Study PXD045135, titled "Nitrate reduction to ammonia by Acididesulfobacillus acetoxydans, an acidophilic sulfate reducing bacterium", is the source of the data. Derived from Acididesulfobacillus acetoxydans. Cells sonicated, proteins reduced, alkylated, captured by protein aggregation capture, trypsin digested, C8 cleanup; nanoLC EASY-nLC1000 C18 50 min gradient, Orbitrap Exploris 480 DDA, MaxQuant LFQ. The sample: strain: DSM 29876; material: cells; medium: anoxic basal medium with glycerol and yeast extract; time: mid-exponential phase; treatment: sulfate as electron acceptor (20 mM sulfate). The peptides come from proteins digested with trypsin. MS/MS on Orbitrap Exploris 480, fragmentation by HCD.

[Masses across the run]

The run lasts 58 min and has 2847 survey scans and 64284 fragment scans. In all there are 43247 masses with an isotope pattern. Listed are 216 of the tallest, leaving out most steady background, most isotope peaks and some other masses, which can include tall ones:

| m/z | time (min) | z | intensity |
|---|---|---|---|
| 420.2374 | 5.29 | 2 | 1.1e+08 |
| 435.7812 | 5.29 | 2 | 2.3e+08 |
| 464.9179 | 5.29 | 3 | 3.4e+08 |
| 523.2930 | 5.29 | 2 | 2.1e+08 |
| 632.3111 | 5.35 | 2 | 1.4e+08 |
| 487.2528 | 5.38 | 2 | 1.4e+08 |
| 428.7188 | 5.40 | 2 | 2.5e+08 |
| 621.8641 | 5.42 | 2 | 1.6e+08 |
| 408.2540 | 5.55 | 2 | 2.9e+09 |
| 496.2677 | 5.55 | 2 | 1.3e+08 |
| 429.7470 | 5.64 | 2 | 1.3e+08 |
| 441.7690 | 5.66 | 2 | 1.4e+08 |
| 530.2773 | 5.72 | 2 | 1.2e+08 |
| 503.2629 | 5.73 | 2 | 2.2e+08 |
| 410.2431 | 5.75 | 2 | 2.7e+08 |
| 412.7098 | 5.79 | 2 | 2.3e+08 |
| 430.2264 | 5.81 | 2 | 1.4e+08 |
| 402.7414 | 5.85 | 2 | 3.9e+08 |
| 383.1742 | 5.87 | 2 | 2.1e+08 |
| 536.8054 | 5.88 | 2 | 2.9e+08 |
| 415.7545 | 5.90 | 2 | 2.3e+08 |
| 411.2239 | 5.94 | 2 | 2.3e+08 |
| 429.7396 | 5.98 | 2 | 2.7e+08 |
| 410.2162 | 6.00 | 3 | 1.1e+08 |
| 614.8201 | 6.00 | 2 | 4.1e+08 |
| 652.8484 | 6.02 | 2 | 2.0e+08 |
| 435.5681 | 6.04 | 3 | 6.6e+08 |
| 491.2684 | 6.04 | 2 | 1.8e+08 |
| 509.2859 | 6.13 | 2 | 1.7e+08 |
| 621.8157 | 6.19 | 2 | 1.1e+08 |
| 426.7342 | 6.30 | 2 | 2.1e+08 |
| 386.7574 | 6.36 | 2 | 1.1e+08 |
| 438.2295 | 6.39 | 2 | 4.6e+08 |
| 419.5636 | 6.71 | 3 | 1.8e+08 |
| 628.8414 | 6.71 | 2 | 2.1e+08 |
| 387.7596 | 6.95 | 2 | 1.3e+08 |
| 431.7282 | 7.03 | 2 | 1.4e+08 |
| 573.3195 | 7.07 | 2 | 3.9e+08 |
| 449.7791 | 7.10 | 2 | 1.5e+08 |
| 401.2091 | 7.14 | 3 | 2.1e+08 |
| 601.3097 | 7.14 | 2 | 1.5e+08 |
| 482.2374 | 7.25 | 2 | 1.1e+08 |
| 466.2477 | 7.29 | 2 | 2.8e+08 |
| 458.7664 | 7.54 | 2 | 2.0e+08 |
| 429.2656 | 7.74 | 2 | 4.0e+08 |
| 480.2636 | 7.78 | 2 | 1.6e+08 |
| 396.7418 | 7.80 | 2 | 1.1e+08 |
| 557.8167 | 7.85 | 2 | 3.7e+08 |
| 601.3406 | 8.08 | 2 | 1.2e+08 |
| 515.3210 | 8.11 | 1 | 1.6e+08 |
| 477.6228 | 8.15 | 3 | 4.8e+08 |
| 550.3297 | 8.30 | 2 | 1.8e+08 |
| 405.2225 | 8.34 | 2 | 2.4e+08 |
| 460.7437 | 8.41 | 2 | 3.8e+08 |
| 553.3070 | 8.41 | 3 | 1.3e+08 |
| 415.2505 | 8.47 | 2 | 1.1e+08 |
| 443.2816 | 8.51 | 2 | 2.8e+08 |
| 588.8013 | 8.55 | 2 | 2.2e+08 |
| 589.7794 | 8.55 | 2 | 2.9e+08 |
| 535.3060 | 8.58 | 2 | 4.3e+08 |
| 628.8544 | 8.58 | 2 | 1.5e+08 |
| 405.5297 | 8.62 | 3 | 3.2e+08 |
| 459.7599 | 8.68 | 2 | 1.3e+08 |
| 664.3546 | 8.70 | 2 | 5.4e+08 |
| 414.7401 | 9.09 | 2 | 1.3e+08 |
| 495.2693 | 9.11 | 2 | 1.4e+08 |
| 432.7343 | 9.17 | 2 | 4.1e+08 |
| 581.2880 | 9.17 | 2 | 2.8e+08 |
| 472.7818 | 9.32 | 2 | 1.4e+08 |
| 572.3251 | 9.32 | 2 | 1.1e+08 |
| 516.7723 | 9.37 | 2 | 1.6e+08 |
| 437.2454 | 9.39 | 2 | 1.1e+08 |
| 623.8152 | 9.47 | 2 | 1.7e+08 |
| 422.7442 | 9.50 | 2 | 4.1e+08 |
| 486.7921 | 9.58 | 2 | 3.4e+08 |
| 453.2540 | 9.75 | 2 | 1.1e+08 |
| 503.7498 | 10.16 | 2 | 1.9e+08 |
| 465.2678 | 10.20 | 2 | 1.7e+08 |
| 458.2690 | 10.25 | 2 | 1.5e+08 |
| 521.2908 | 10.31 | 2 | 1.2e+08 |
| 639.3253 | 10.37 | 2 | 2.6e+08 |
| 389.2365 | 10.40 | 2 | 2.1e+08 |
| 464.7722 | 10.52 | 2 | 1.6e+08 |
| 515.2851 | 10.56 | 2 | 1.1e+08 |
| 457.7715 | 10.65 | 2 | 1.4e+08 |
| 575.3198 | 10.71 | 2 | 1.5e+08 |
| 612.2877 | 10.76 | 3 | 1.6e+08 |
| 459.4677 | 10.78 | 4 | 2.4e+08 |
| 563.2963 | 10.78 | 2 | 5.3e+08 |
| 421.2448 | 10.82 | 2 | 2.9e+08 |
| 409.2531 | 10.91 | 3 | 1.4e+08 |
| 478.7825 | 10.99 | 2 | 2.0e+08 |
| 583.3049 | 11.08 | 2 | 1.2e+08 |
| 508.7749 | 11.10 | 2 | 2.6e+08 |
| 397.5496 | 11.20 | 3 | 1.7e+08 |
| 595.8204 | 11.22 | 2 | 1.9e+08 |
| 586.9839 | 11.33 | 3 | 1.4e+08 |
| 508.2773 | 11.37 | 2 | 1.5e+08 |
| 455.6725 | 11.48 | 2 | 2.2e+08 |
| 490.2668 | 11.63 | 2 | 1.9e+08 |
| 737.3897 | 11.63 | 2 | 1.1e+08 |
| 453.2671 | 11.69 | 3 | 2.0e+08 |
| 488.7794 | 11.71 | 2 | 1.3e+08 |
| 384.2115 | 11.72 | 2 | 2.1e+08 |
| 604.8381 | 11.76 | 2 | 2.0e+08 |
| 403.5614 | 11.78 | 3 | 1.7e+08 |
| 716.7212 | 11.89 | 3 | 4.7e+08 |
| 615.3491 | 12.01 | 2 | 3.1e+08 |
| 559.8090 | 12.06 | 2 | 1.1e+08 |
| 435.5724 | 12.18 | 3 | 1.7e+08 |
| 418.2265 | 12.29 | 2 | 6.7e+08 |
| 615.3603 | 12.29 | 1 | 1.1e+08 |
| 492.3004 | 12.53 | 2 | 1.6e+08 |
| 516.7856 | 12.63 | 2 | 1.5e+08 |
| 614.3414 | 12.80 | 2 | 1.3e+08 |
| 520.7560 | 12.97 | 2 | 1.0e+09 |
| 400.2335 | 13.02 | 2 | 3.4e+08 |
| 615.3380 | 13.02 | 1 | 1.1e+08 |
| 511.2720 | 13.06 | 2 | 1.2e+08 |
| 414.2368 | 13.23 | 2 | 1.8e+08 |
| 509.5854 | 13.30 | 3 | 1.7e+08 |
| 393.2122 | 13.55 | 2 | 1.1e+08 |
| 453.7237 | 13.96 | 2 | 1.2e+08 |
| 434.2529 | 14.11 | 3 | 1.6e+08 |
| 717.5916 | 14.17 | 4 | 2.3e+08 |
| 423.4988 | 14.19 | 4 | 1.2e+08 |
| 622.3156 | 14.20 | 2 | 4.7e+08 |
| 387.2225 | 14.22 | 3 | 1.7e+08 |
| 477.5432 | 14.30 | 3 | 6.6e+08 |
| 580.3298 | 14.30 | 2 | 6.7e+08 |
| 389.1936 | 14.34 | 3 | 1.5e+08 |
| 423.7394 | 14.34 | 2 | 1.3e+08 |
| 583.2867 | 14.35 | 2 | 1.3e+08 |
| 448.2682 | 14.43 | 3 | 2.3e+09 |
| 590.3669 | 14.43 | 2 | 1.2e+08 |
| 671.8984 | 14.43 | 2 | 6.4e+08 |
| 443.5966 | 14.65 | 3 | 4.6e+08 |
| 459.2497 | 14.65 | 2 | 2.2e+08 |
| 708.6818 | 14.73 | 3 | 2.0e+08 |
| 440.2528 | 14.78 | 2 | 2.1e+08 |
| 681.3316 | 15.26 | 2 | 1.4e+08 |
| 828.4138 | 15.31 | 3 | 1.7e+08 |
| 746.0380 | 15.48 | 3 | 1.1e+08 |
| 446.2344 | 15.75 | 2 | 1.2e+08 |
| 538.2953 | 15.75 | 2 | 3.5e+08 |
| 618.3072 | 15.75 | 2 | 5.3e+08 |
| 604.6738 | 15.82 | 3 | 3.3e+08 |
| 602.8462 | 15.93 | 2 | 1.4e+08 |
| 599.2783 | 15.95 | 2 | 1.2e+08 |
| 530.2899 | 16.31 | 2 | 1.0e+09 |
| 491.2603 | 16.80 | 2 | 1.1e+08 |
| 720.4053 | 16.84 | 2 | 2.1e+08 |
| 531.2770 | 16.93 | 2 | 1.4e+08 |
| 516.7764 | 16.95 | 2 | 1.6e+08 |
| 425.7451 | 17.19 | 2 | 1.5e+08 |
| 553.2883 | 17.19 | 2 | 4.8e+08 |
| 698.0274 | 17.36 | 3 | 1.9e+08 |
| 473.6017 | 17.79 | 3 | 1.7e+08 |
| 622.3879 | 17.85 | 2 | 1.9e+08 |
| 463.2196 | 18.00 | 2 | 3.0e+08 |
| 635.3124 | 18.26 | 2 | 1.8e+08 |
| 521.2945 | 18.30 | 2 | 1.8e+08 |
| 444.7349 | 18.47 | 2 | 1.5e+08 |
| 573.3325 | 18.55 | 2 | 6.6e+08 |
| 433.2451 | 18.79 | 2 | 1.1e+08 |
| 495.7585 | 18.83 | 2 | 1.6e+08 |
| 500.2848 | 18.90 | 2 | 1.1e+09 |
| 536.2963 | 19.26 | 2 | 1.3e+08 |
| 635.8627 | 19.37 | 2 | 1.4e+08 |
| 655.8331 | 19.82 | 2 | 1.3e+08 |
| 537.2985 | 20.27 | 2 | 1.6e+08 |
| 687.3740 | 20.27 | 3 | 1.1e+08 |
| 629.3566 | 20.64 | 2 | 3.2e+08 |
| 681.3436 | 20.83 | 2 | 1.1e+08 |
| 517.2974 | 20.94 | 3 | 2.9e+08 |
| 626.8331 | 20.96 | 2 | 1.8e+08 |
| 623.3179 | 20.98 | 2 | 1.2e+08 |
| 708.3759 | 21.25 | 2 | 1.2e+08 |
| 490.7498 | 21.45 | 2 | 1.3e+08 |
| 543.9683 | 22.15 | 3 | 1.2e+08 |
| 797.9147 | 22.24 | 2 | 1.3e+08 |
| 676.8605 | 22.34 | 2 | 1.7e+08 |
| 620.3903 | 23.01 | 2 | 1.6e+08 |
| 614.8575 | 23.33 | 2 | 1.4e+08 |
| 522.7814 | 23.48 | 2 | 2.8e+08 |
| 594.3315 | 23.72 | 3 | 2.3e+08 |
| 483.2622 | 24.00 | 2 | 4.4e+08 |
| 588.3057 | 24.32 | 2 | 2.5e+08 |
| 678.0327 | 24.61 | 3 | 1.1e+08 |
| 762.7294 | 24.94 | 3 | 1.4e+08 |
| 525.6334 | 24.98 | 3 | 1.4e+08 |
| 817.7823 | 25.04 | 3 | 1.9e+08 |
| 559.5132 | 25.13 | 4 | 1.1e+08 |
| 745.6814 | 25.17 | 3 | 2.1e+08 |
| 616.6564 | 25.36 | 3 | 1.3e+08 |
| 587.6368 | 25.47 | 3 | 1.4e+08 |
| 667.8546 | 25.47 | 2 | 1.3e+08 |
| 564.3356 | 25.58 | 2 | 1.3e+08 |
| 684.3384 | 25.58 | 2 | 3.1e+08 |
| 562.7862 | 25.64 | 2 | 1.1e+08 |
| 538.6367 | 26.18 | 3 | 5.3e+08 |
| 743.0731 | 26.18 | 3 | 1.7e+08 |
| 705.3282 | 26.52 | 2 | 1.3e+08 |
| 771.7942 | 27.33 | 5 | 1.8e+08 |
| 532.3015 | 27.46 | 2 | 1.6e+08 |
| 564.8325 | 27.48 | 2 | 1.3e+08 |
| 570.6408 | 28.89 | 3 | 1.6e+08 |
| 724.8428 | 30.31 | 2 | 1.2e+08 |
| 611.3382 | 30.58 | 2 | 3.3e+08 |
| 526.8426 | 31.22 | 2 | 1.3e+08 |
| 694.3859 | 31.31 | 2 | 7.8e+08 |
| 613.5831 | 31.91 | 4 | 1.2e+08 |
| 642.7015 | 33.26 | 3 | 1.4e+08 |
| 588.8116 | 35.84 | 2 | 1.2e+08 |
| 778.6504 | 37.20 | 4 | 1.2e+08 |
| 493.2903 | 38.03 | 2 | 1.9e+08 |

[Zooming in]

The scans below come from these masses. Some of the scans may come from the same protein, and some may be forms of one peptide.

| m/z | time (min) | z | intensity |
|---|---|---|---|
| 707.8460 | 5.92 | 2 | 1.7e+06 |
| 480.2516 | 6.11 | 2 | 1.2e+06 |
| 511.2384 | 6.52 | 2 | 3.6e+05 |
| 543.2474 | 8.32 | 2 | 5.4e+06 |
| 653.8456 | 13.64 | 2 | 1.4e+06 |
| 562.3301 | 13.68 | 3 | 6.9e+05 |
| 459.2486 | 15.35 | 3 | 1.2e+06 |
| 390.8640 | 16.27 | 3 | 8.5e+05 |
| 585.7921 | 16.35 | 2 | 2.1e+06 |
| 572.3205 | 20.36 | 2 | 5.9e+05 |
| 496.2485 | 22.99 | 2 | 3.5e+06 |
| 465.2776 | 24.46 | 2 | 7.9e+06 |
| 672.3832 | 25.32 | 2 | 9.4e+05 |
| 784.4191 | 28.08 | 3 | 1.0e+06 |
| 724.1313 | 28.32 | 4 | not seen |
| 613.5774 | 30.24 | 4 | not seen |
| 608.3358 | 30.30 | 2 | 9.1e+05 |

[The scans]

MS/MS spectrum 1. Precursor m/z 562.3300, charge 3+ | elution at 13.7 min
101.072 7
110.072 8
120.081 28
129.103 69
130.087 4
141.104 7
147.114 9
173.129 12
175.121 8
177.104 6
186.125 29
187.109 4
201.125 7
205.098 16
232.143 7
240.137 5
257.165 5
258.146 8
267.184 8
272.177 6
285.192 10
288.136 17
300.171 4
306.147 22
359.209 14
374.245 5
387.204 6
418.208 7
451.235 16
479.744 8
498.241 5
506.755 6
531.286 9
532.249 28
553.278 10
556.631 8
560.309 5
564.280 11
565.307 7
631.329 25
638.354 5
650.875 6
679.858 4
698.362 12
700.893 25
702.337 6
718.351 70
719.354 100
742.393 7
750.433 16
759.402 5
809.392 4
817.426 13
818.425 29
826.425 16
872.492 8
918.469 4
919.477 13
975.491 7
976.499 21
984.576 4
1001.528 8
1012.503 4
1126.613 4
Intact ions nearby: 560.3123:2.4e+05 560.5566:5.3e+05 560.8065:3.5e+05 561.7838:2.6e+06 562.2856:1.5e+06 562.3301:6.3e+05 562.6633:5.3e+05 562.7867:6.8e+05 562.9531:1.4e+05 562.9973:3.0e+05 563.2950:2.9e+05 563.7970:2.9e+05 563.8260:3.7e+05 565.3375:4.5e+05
Call: GKVTGIKELQAADVQK
Reliability: 0.99
Source protein: Cytochrome d ubiquinol oxidase subunit 1 (DEACI_2855, A0A8S0WGT6)
Ion assignments:
- y1, 147.114
- y3, 374.245
- y5, 560.309
- y6, 631.329
- y7, 759.402
- y8, 872.492
- y9, 1001.528
- y10++, 565.307
- y13++, 700.893
- y14++, 750.433
- b2, 186.125
- b3, 285.192
- y1-H2O, 129.103
- y1-NH3, 130.087
- y2-NH3, 258.146
- b3-H2O, 267.184
- Imm-Q, 101.072
Looks chimeric with: FGTVSVNGEGR [z=2] - y1 175.121, b2 205.098, y2 232.143, b3 306.147, y4 418.208, y5 532.249, y7 718.351, y9 918.469, y10 975.491

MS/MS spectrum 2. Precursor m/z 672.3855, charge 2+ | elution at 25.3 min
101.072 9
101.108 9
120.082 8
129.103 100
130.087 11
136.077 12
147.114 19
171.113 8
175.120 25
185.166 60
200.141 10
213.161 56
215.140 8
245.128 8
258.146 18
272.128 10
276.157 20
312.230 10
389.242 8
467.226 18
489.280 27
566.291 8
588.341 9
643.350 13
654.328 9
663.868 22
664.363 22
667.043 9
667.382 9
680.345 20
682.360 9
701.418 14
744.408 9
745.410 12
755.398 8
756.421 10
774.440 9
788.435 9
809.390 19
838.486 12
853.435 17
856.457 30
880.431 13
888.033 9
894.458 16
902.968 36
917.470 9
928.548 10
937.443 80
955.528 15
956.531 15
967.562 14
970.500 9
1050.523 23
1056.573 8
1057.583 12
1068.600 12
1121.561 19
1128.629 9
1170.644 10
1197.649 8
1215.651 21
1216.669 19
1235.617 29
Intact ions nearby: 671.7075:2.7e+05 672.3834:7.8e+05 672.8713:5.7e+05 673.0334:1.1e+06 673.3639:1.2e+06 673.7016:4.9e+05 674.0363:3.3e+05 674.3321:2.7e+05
Call: KSAENLLQAIEK
Reliability: 0.99
Source protein: DNA ligase (ligA, A0A8S0XZ62)
Ion assignments:
- y1, 147.114
- y2, 276.157
- y3, 389.242
- y5, 588.341
- y6, 701.418
- y8, 928.548
- y9, 1057.583
- y10, 1128.629
- y11, 1215.651
- b6, 643.350
- b7, 756.421
- b9, 955.528
- b10, 1068.600
- b11, 1197.649
- y1-H2O, 129.103
- y1-NH3, 130.087
- y2-H2O, 258.146
- a1, 101.108
- parent-NH3++, 663.868
- Imm-Q, 101.072
- b9 isotope, 956.531
Looks chimeric with: VIVAEAAKNALGAENVYER [z=3] - y1 175.120, b2 213.161, b3 312.230, y3 467.226, y4 566.291, y8 937.443, b10 967.562, y9 1050.523, y10 1121.561

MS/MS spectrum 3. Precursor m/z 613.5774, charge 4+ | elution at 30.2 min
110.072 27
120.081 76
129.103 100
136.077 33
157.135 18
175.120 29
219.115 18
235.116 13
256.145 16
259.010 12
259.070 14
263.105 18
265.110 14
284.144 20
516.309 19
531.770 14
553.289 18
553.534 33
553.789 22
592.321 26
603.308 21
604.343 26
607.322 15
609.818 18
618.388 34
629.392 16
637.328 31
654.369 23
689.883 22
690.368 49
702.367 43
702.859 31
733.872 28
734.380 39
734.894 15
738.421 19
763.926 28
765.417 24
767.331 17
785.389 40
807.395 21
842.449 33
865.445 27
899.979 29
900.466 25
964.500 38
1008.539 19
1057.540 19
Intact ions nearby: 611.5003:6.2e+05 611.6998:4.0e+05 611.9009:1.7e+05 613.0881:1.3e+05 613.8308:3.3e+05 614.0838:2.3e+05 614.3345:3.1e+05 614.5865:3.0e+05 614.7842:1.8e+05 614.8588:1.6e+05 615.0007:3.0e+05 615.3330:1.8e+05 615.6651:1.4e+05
Call: unknown

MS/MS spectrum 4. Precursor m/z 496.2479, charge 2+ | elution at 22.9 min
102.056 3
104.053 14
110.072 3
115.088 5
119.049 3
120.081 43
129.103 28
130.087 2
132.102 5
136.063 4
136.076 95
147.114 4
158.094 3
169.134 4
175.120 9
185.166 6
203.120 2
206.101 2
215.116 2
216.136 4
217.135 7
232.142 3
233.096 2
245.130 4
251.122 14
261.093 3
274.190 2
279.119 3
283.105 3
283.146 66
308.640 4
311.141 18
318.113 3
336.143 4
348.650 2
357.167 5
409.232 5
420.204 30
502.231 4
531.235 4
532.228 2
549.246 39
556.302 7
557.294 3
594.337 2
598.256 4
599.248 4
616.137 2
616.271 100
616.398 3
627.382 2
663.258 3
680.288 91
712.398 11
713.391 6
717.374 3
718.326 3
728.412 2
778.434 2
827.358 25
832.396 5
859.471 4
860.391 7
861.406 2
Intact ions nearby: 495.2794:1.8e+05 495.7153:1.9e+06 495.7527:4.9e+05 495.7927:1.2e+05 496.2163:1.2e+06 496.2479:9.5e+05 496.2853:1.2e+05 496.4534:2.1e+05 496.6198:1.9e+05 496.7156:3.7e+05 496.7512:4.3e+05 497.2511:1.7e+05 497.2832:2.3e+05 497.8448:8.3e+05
Call: ERSENPFL
Reliability: 0.90
Source protein: Beta-lactamase domain protein (DEACI_2376, A0A8S0W8B6)
Ion assignments:
- y1, 132.102
- b4, 502.231
- b5, 616.271
- b5++, 308.640
- b6++, 357.167
- b7, 860.391
- b5-H2O, 598.256
- b5-NH3, 599.248
- b6-NH3++, 348.650
- a1, 102.056
- a7, 832.396
- Imm-F, 120.081
Looks chimeric with: YFMEGMGR [z=2] - y1 175.120, y2 232.142, b2 311.141, y4 420.204, y5 549.246, y6 680.288, y7 827.358

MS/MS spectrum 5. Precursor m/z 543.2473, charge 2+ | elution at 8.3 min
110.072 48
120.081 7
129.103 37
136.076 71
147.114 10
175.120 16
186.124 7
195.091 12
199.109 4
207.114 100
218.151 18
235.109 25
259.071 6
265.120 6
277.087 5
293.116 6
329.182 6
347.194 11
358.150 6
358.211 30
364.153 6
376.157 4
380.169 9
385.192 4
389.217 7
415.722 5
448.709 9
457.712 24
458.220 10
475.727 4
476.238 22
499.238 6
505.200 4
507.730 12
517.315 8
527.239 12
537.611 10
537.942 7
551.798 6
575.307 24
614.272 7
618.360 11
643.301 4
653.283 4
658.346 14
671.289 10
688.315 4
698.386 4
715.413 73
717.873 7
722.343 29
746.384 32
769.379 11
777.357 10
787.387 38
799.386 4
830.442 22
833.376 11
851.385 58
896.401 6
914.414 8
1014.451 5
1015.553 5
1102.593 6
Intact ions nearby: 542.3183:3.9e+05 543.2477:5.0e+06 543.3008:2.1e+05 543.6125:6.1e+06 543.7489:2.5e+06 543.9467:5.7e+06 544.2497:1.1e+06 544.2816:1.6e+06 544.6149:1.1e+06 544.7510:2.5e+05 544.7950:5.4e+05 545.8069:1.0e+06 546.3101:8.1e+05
Call: AYEM[Oxidation]VEEAK
Reliability: 0.99
Source protein: CRISPR type III-B/RAMP module-associated protein Cmr5 (DEACI_0429, A0A8S0WHN3)
Ion assignments:
- y1, 147.114
- y2, 218.151
- y3, 347.194
- y4, 476.238
- y5, 575.307
- y6, 722.343
- y7, 851.385
- y8, 1014.451
- y8++, 507.730
- b2, 235.109
- b3, 364.153
- y1-H2O, 129.103
- y3-H2O, 329.182
- y6-CH4SO, 658.346
- y7-CH4SO, 787.387
- y7-H2O, 833.376
- y8-CH4SO++, 475.727
- a2, 207.114
- int YE-CO, 265.120
- int EM[Oxidation], 277.087
- int YE, 293.116
- int EM[Oxidation]V, 376.157
- int EM[Oxidation]VE, 505.200
- Imm-Y, 136.076
Looks chimeric with: HGGGAFSGKDPTKVDR [z=3] - y1 175.120, b2 195.091, b5 380.169, y3 389.217, y4 517.315, b6 527.239, b7 614.272, y5 618.360, b8 671.289, y6 715.413, b9 799.386, y7 830.442, b10 914.414, y9 1015.553, y10 1102.593

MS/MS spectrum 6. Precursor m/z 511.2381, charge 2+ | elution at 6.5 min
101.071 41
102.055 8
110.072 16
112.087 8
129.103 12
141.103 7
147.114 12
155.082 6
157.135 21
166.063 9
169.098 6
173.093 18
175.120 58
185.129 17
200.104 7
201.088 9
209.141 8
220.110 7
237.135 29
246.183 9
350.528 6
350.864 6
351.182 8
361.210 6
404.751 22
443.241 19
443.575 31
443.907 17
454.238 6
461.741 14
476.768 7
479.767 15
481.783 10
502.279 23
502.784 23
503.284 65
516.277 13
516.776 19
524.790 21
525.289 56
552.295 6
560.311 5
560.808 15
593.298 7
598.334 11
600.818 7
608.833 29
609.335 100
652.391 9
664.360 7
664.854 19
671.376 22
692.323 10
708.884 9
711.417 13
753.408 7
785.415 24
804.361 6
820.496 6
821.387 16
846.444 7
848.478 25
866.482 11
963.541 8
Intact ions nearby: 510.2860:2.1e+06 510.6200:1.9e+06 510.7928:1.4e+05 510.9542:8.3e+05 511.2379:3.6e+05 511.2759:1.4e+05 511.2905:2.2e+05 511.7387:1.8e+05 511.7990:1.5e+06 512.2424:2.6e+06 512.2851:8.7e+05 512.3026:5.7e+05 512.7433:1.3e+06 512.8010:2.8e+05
Call: AENNTMDVK
Reliability: 0.90
Source protein: Cytochrome d ubiquinol oxidase subunit 1 (DEACI_2855, A0A8S0WGT6)
Ion assignments:
- y1, 147.114
- y2, 246.183
- y3, 361.210
- y5, 593.298
- y7, 821.387
- b2, 201.088
- y1-H2O, 129.103
- y7-NH3, 804.361
- a2, 173.093
- Imm-E, 102.055

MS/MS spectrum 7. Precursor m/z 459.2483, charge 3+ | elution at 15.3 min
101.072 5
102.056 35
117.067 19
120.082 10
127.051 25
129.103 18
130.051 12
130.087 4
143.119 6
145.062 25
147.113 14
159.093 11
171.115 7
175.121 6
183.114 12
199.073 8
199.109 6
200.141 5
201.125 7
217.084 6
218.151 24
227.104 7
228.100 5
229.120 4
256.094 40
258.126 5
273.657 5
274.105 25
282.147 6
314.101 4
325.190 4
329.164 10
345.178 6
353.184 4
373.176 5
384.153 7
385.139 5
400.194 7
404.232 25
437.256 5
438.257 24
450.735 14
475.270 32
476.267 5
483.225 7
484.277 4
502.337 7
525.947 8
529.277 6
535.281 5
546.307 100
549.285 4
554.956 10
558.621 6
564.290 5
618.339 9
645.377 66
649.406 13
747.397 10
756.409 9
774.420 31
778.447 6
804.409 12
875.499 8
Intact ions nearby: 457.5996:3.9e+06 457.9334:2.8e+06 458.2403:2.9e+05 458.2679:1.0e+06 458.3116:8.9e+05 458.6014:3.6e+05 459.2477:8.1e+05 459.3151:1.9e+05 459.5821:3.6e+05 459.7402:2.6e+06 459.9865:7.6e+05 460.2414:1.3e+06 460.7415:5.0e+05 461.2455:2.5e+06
Call: QSDAVPEFGVKAK
Reliability: 0.99
Source protein: Nitroreductase (DEACI_2857, A0A8S0WQ45)
Ion assignments:
- y1, 147.113
- y2, 218.151
- y5, 502.337
- y6, 649.406
- y7, 778.447
- y8, 875.499
- y8++, 438.257
- y1-H2O, 129.103
- y1-NH3, 130.087
- y2-H2O, 200.141
- y2-NH3, 201.125
- b2-NH3, 199.073
- b3-NH3, 314.101
- b4-H2O, 384.153
- b4-NH3, 385.139
- b5-H2O, 483.225
- a1, 101.072
- Imm-E, 102.056
- Imm-F, 120.082

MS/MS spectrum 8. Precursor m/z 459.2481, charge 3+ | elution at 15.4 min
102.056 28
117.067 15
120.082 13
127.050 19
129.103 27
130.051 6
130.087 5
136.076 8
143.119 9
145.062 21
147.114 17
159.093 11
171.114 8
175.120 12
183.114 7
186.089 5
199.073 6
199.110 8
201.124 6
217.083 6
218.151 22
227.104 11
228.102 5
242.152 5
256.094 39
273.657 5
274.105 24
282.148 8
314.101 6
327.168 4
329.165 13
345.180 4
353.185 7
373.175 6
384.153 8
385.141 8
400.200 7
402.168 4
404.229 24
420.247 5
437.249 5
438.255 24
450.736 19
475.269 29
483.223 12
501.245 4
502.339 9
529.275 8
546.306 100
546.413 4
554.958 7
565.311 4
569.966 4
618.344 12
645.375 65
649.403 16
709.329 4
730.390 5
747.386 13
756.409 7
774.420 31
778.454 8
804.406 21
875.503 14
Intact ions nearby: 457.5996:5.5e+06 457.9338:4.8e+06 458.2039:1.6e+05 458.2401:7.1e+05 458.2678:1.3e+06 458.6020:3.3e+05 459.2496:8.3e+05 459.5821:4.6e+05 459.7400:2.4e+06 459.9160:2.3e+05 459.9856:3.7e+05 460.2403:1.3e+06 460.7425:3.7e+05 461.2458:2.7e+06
The same precursor as scan 7 and at about the same time. The peaks in common include scan 7's y1, y2, y5, y6, y7, y8 and y8++.
Call: QSDAVPEFGVKAK
Reliability: 0.99
Source protein: Nitroreductase (DEACI_2857, A0A8S0WQ45)
Ion assignments:
- y1, 147.114
- y2, 218.151
- y5, 502.339
- y6, 649.403
- y7, 778.454
- y8, 875.503
- y8++, 438.255
- b4, 402.168
- y1-H2O, 129.103
- y1-NH3, 130.087
- y2-NH3, 201.124
- b2-NH3, 199.073
- b3-NH3, 314.101
- b4-H2O, 384.153
- b4-NH3, 385.141
- b5-H2O, 483.223
- b7-H2O, 709.329
- int SDA-H2O, 256.094
- int SDA, 274.105
- int SDAV, 373.175
- Imm-E, 102.056
- Imm-F, 120.082

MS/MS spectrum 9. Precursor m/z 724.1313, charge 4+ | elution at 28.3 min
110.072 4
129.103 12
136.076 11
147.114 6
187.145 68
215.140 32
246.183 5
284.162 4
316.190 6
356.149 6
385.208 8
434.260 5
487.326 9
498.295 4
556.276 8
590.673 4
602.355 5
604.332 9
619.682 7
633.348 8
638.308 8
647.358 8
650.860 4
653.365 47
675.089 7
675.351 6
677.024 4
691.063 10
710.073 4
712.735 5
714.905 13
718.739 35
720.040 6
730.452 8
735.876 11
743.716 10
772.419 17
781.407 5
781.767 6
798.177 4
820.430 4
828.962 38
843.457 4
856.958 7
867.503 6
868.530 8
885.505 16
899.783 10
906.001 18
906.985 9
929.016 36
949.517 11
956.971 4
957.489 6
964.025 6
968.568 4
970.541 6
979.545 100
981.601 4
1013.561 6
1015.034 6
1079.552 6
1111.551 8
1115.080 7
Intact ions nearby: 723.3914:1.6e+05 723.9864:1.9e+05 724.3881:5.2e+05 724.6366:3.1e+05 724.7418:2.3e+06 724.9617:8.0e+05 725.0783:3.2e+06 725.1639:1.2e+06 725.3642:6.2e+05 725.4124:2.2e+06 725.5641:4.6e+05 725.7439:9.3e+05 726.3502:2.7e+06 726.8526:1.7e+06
Call: GVEEKLLVLPDETPVYPGHGESTTIGR
Reliability: 0.60
Source protein: Beta-lactamase domain protein (DEACI_2376, A0A8S0W8B6), if the peptide is right
Ion assignments:
- y8, 820.430
- y9, 957.489
- y11, 1111.551
- y11++, 556.276
- y14++, 735.876
- y18++, 956.971
- y18+++, 638.308
- b8, 868.530
- b9, 981.601
- b12-NH3++, 653.365
- a2, 129.103
- Imm-H, 110.072
- Imm-Y, 136.076
Looks chimeric with: TLTSLIDKFNATHKDIQVK [z=3] - y1 147.114, b2 215.140, y2 246.183, b3 316.190, y4 487.326, y5 602.355, y6 730.452

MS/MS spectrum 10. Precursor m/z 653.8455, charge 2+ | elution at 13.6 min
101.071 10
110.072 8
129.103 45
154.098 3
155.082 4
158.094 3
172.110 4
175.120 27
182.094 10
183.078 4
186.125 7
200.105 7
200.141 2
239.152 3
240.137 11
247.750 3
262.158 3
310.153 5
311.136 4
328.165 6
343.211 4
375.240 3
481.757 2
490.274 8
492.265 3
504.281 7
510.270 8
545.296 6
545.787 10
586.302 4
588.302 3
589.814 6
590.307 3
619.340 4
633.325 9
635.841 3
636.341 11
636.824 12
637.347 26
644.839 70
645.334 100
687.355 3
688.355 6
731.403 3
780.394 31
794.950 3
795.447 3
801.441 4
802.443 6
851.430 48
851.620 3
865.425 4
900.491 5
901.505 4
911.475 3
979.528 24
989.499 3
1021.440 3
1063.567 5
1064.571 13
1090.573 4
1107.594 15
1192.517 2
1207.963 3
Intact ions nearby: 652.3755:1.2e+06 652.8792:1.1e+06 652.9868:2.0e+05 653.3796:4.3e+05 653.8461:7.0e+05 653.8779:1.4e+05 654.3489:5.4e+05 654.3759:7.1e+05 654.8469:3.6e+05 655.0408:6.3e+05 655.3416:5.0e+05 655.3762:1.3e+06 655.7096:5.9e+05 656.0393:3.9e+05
Call: QAQKAFEELSR
Reliability: 0.99
Source protein: Nitroreductase (DEACI_2857, A0A8S0WQ45)
Ion assignments:
- y1, 175.120
- y2, 262.158
- y3, 375.240
- y4, 504.281
- y5, 633.325
- y6, 780.394
- y7, 851.430
- y8, 979.528
- y8++, 490.274
- y9, 1107.594
- y10++, 589.814
- b2, 200.105
- b3, 328.165
- y1-NH3, 158.094
- y8-NH3++, 481.757
- y9-NH3, 1090.573
- y9-H2O++, 545.296
- y9-NH3++, 545.787
- b2-H2O, 182.094
- b2-NH3, 183.078
- b3-H2O, 310.153
- b3-NH3, 311.136
- b5-NH3, 510.270
- a1, 101.071
- a2, 172.110
- parent-H2O++, 644.839
- parent-NH3++, 645.334
- int KA, 200.141

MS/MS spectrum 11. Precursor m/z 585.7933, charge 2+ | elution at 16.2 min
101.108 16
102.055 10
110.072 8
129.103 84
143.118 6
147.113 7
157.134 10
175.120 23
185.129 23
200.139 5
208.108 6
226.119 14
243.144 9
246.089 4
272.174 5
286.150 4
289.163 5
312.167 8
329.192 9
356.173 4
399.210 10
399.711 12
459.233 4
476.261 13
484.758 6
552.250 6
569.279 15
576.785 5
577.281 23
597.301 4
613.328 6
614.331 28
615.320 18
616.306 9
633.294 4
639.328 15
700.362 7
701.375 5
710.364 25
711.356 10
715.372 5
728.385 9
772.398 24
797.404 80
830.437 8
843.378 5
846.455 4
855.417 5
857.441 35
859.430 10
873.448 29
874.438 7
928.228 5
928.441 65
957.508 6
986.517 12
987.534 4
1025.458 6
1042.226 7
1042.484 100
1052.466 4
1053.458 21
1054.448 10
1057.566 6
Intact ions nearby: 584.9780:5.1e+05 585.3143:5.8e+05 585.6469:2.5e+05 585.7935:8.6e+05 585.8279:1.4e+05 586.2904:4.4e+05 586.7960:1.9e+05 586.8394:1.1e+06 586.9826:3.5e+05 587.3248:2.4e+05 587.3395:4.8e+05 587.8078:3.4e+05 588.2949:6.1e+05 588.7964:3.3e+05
Call: KNMSAYFGPR
Reliability: 0.99
Source protein: Beta-lactamase domain protein (DEACI_2376, A0A8S0W8B6)
Ion assignments:
- y1, 175.120
- y2, 272.174
- y3, 329.192
- y4, 476.261
- y5, 639.328
- y6, 710.364
- y7, 797.404
- y8, 928.441
- y9, 1042.484
- b2, 243.144
- y3-NH3, 312.167
- y4-NH3, 459.233
- y9-NH3, 1025.458
- b2-NH3, 226.119
- b3-H2O, 356.173
- a1, 101.108
- parent-H2O++, 576.785
- parent-NH3++, 577.281
- int NM, 246.089

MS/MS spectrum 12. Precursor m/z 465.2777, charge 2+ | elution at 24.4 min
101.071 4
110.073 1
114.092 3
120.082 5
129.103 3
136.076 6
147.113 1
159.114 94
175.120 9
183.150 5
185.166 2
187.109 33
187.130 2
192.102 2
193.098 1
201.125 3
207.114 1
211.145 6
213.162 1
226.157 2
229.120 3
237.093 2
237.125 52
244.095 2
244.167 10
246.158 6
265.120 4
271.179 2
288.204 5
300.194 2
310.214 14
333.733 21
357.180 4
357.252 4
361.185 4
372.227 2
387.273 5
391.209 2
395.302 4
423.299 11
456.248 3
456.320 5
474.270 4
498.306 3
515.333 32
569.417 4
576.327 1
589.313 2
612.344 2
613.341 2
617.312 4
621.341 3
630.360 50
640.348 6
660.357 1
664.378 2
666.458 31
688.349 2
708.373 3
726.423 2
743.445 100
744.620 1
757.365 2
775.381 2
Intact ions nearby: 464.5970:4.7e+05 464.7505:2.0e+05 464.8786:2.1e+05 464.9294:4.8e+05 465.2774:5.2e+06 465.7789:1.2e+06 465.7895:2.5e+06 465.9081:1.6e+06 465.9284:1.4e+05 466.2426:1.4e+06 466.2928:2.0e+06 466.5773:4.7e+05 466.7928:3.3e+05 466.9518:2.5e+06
Call: SVLDQVIR
Reliability: 0.99
Source protein: Nitroreductase (DEACI_2857, A0A8S0WQ45)
Ion assignments:
- y1, 175.120
- y2, 288.204
- y3, 387.273
- y4, 515.333
- y5, 630.360
- y6, 743.445
- y6++, 372.227
- b2, 187.109
- b3, 300.194
- y2-NH3, 271.179
- y4-NH3, 498.306
- y5-H2O, 612.344
- y6-NH3, 726.423
- a2, 159.114
- int VL-CO, 185.166
- int LD-CO, 201.125
- int VL, 213.162
- int LD, 229.120
- int DQ, 244.095
- int LDQ, 357.180
- int VLDQ, 456.248
- Imm-Q, 101.071
Looks chimeric with: SRFPEASFIDAR [z=3] - y2 246.158, y3 361.185, b3 391.209, y4 474.270, y5 621.341, b6 688.349, y6 708.373, b7 775.381

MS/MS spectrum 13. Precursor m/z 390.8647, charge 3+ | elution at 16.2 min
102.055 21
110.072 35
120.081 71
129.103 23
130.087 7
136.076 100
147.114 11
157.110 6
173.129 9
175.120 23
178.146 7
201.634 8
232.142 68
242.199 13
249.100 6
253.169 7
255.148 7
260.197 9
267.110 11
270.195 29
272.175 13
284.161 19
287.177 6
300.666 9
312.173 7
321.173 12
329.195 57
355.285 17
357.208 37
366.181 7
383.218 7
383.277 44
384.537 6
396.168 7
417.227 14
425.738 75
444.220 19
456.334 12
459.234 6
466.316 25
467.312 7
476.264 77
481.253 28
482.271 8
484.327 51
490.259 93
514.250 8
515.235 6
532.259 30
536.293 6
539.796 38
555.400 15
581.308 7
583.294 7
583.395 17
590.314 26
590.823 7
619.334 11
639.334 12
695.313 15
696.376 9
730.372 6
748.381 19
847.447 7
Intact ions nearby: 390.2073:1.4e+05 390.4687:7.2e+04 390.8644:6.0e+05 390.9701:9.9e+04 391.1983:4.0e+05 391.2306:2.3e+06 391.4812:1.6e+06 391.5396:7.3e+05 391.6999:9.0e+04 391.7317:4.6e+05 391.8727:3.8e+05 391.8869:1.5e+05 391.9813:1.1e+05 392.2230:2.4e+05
Same neutral mass as scan 11, in a different charge state and at about the same time. Shared peaks include scan 11's y1, y2, y3, y4 and y5.
Call: KNMSAYFGPR
Reliability: 0.99
Source protein: Beta-lactamase domain protein (DEACI_2376, A0A8S0W8B6)
Ion assignments:
- y1, 175.120
- y2, 272.175
- y3, 329.195
- y4, 476.264
- y5, 639.334
- b5, 532.259
- y1-H2O, 157.110
- y2-NH3, 255.148
- y4-NH3, 459.234
- b5-H2O, 514.250
- b5-NH3, 515.235
- Imm-F, 120.081
- Imm-Y, 136.076
Looks chimeric with: RLITVEHIRPDGR [z=4] - y2 232.142, b2 270.195, b3 383.277, y4 444.220, b4 484.327, b5 583.395

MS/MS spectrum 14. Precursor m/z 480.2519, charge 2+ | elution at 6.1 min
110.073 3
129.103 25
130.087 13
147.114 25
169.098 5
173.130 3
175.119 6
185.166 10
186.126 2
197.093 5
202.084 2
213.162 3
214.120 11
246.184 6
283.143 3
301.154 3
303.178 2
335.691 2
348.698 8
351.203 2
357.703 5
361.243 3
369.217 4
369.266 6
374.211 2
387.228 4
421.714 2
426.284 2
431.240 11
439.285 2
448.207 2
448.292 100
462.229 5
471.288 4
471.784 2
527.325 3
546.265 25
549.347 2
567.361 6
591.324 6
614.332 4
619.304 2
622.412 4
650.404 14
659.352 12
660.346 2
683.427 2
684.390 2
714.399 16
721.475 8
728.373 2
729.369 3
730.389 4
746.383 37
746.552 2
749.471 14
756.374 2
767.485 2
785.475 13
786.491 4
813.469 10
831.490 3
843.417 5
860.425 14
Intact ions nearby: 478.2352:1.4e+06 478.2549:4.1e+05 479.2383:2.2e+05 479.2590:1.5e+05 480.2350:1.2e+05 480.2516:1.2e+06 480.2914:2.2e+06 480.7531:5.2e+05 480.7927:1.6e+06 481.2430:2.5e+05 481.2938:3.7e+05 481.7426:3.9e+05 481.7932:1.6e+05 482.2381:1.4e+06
Call: VNSLDQQR
Reliability: 0.99
Source protein: DNA ligase (ligA, A0A8S0XZ62)
Ion assignments:
- y1, 175.119
- y2, 303.178
- y3, 431.240
- y4, 546.265
- y5, 659.352
- y6, 746.383
- y7, 860.425
- b2, 214.120
- b3, 301.154
- y6-H2O, 728.373
- y7-H2O++, 421.714
- b2-NH3, 197.093
- b3-H2O, 283.143
- a2, 186.126

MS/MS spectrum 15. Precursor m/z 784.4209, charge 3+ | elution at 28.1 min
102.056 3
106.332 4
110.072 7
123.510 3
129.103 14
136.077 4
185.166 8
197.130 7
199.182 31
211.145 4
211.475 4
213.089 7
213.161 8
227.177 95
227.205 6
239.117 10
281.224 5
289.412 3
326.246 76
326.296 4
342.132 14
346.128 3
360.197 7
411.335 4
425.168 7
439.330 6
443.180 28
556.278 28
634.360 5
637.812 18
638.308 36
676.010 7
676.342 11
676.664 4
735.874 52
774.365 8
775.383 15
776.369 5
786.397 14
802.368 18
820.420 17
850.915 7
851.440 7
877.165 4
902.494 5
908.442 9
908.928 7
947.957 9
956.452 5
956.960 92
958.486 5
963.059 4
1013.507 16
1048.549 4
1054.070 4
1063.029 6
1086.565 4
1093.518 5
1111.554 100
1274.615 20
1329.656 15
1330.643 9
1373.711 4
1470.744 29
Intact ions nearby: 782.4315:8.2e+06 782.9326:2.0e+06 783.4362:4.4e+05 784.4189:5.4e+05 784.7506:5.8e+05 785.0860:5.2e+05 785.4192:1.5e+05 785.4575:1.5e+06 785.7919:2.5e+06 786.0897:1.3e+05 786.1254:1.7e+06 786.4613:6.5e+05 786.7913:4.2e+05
Call: LLVLPDETPVYPGHGESTTIGR
Reliability: 0.99
Source protein: Beta-lactamase domain protein (DEACI_2376, A0A8S0W8B6)
Ion assignments:
- y6, 634.360
- y8, 820.420
- y11, 1111.554
- y11++, 556.278
- y12, 1274.615
- y12++, 637.812
- y14, 1470.744
- y14++, 735.874
- y15++, 786.397
- y16++, 850.915
- y17++, 908.442
- y18++, 956.960
- y19++, 1013.507
- y20++, 1063.029
- b2, 227.177
- b3, 326.246
- b4, 439.330
- y18-H2O++, 947.957
- a2, 199.182
- a4, 411.335
- int LV-CO, 185.166
- int PV, 197.130
- int LP, 211.145
- int PD, 213.089
- int LV, 213.161
- int PDE, 342.132
- int DET, 346.128
- int PVY, 360.197
- int PDET, 443.180
- Imm-E, 102.056
- Imm-H, 110.072
- Imm-Y, 136.077

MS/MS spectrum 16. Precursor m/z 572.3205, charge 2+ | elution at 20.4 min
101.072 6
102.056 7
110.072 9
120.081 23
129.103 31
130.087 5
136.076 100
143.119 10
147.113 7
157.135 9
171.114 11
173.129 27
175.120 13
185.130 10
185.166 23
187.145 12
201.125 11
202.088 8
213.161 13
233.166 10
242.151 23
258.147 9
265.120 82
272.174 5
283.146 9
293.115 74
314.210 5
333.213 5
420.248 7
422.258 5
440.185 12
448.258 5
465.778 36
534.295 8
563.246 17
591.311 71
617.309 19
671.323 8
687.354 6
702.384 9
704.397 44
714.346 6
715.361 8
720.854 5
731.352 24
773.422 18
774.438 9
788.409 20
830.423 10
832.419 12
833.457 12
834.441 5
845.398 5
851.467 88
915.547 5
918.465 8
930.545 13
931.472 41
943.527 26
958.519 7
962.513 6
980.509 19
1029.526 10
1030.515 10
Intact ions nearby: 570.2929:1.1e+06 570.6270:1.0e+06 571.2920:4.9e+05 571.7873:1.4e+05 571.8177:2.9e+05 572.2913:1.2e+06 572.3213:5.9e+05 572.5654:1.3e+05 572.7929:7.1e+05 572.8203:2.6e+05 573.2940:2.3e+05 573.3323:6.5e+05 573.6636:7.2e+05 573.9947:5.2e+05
Call: IVTVNPDMVR
Reliability: 0.85
Source protein: Acetoacetate metabolism regulatory protein AtoC (DEACI_1948, A0A8S0WNF3)
Ion assignments:
- y1, 175.120
- y5, 617.309
- y6, 731.352
- y7, 830.423
- y8, 931.472
- b2, 213.161
- b3, 314.210
- a2, 185.166
Looks chimeric with: YEFIGNSSVK [z=2] - y1 147.113, b2 293.115, y3 333.213, y4 420.248, b3 440.185, y5 534.295, y6 591.311, y7 704.397, y8 851.467, y9 980.509

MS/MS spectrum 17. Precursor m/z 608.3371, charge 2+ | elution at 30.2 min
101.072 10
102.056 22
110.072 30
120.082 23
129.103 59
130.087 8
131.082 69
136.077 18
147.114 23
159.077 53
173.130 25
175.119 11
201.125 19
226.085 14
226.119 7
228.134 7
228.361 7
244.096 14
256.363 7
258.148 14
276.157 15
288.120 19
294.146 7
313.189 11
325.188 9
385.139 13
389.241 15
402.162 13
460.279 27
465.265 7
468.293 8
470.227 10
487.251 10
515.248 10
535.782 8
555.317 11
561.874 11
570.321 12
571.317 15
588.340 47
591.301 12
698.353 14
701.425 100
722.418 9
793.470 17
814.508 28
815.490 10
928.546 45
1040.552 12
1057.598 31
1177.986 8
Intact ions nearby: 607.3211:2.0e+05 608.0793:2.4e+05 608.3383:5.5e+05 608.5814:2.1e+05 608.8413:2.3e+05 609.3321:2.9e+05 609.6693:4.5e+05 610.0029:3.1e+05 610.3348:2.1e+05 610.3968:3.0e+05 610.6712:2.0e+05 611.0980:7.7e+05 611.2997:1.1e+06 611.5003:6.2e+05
Compared with scan 2, this peptide measures about 128.10 Da lighter. Shared peaks include scan 2's y1, y2, y3, y5, y6, y8 and y9. Moved by the same mass: that scan's b6 to 515.248 (b5 here).
Call: SAENLLQAIEK
Reliability: 0.99
Source protein: DNA ligase (ligA, A0A8S0XZ62)
Ion assignments:
- y1, 147.114
- y2, 276.157
- y3, 389.241
- y4, 460.279
- y5, 588.340
- y6, 701.425
- y7, 814.508
- y8, 928.546
- y9, 1057.598
- b2, 159.077
- b3, 288.120
- b4, 402.162
- b5, 515.248
- y1-H2O, 129.103
- y1-NH3, 130.087
- y2-H2O, 258.148
- y5-NH3, 571.317
- b4-NH3, 385.139
- a2, 131.082
- a5, 487.251
- int EN-H2O, 226.085
- int NL, 228.134
- int EN, 244.096
- int LQA, 313.189
- Imm-Q, 101.072
- Imm-E, 102.056

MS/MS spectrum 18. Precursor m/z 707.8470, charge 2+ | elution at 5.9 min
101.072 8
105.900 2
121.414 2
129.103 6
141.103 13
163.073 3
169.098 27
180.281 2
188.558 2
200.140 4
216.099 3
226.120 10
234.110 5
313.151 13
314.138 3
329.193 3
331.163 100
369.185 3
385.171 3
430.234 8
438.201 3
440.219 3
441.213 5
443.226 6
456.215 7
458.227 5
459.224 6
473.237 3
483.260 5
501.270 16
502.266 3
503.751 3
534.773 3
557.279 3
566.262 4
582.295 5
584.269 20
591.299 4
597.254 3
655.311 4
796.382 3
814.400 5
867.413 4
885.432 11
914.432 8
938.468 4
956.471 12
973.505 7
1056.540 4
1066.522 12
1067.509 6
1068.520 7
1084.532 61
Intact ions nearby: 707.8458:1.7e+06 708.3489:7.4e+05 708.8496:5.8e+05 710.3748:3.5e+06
Call: AKETAPSEAAQPAGS
Reliability: 0.99
Source protein: DNA ligase (ligA, A0A8S0XZ62)
Ion assignments:
- y2, 163.073
- y3, 234.110
- y4, 331.163
- y5, 459.224
- y10, 914.432
- b2, 200.140
- b4, 430.234
- b5, 501.270
- b8, 814.400
- b9, 885.432
- b9++, 443.226
- b10, 956.471
- b11, 1084.532
- b12++, 591.299
- y3-H2O, 216.099
- y4-H2O, 313.151
- y5-H2O, 441.213
- y7-NH3, 584.269
- b5-H2O, 483.260
- b8-H2O, 796.382
- b10-H2O, 938.468
- b11-H2O, 1066.522
- b11-NH3, 1067.509
- b12-H2O++, 582.295
- a11, 1056.540
- int AP-CO, 141.103
- int AP, 169.098
- int QP, 226.120
- int PSE, 314.138
- int APSE, 385.171
- int PSEAA, 456.215
- Imm-Q, 101.072
- b11-NH3 isotope, 1068.520

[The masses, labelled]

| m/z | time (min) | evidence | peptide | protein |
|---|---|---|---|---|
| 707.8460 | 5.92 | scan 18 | AKETAPSEAAQPAGS | ligA |
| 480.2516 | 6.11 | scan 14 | VNSLDQQR | ligA |
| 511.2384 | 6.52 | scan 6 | AENNTMDVK | Cytochrome d ubiquinol oxidase subunit 1 (A0A8S0WGT6) |
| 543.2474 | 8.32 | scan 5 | AYEM[Oxidation]VEEAK | CRISPR type III-B/RAMP module-associated protein Cmr5 (A0A8S0WHN3) |
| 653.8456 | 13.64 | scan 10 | QAQKAFEELSR | Nitroreductase (A0A8S0WQ45) |
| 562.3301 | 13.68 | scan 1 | GKVTGIKELQAADVQK | Cytochrome d ubiquinol oxidase subunit 1 (A0A8S0WGT6) |
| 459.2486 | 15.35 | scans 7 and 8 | QSDAVPEFGVKAK | Nitroreductase (A0A8S0WQ45) |
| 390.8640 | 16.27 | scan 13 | KNMSAYFGPR | Beta-lactamase domain protein (A0A8S0W8B6) |
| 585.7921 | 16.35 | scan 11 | KNMSAYFGPR | Beta-lactamase domain protein (A0A8S0W8B6) |
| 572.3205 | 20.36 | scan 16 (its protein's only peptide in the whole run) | IVTVNPDMVR | Acetoacetate metabolism regulatory protein AtoC (A0A8S0WNF3) (rests on one peptide) |
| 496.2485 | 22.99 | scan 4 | ERSENPFL | Beta-lactamase domain protein (A0A8S0W8B6) |
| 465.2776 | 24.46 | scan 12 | SVLDQVIR | Nitroreductase (A0A8S0WQ45) |
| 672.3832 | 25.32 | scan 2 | KSAENLLQAIEK | ligA |
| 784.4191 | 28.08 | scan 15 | LLVLPDETPVYPGHGESTTIGR | Beta-lactamase domain protein (A0A8S0W8B6) |
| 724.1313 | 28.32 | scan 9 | GVEEKLLVLPDETPVYPGHGESTTIGR (uncertain) | Beta-lactamase domain protein (A0A8S0W8B6), if the peptide is right |
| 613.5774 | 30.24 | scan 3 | not assigned | - |
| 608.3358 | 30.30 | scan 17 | SAENLLQAIEK | ligA |

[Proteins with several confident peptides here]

- Scans 1 and 6: 2 peptides of Cytochrome d ubiquinol oxidase subunit 1 (DEACI_2855, A0A8S0WGT6). These scans cover residues 275-283 and 298-313 of its 463 residues.
- Scans 2, 14, 17 and 18: 4 peptides of DNA ligase (ligA, A0A8S0XZ62). These scans cover residues 322-329, 521-532 and 699-713 of its 713 residues.
- Scans 4, 11, 13 and 15: 3 peptides of Beta-lactamase domain protein (DEACI_2376, A0A8S0W8B6). These scans cover residues 90-99 and 175-204 of its 204 residues. Scan 9 may belong here too.
- Scans 7, 8, 10 and 12: 3 peptides of Nitroreductase (DEACI_2857, A0A8S0WQ45). These scans cover residues 2-9 and 72-95 of its 210 residues.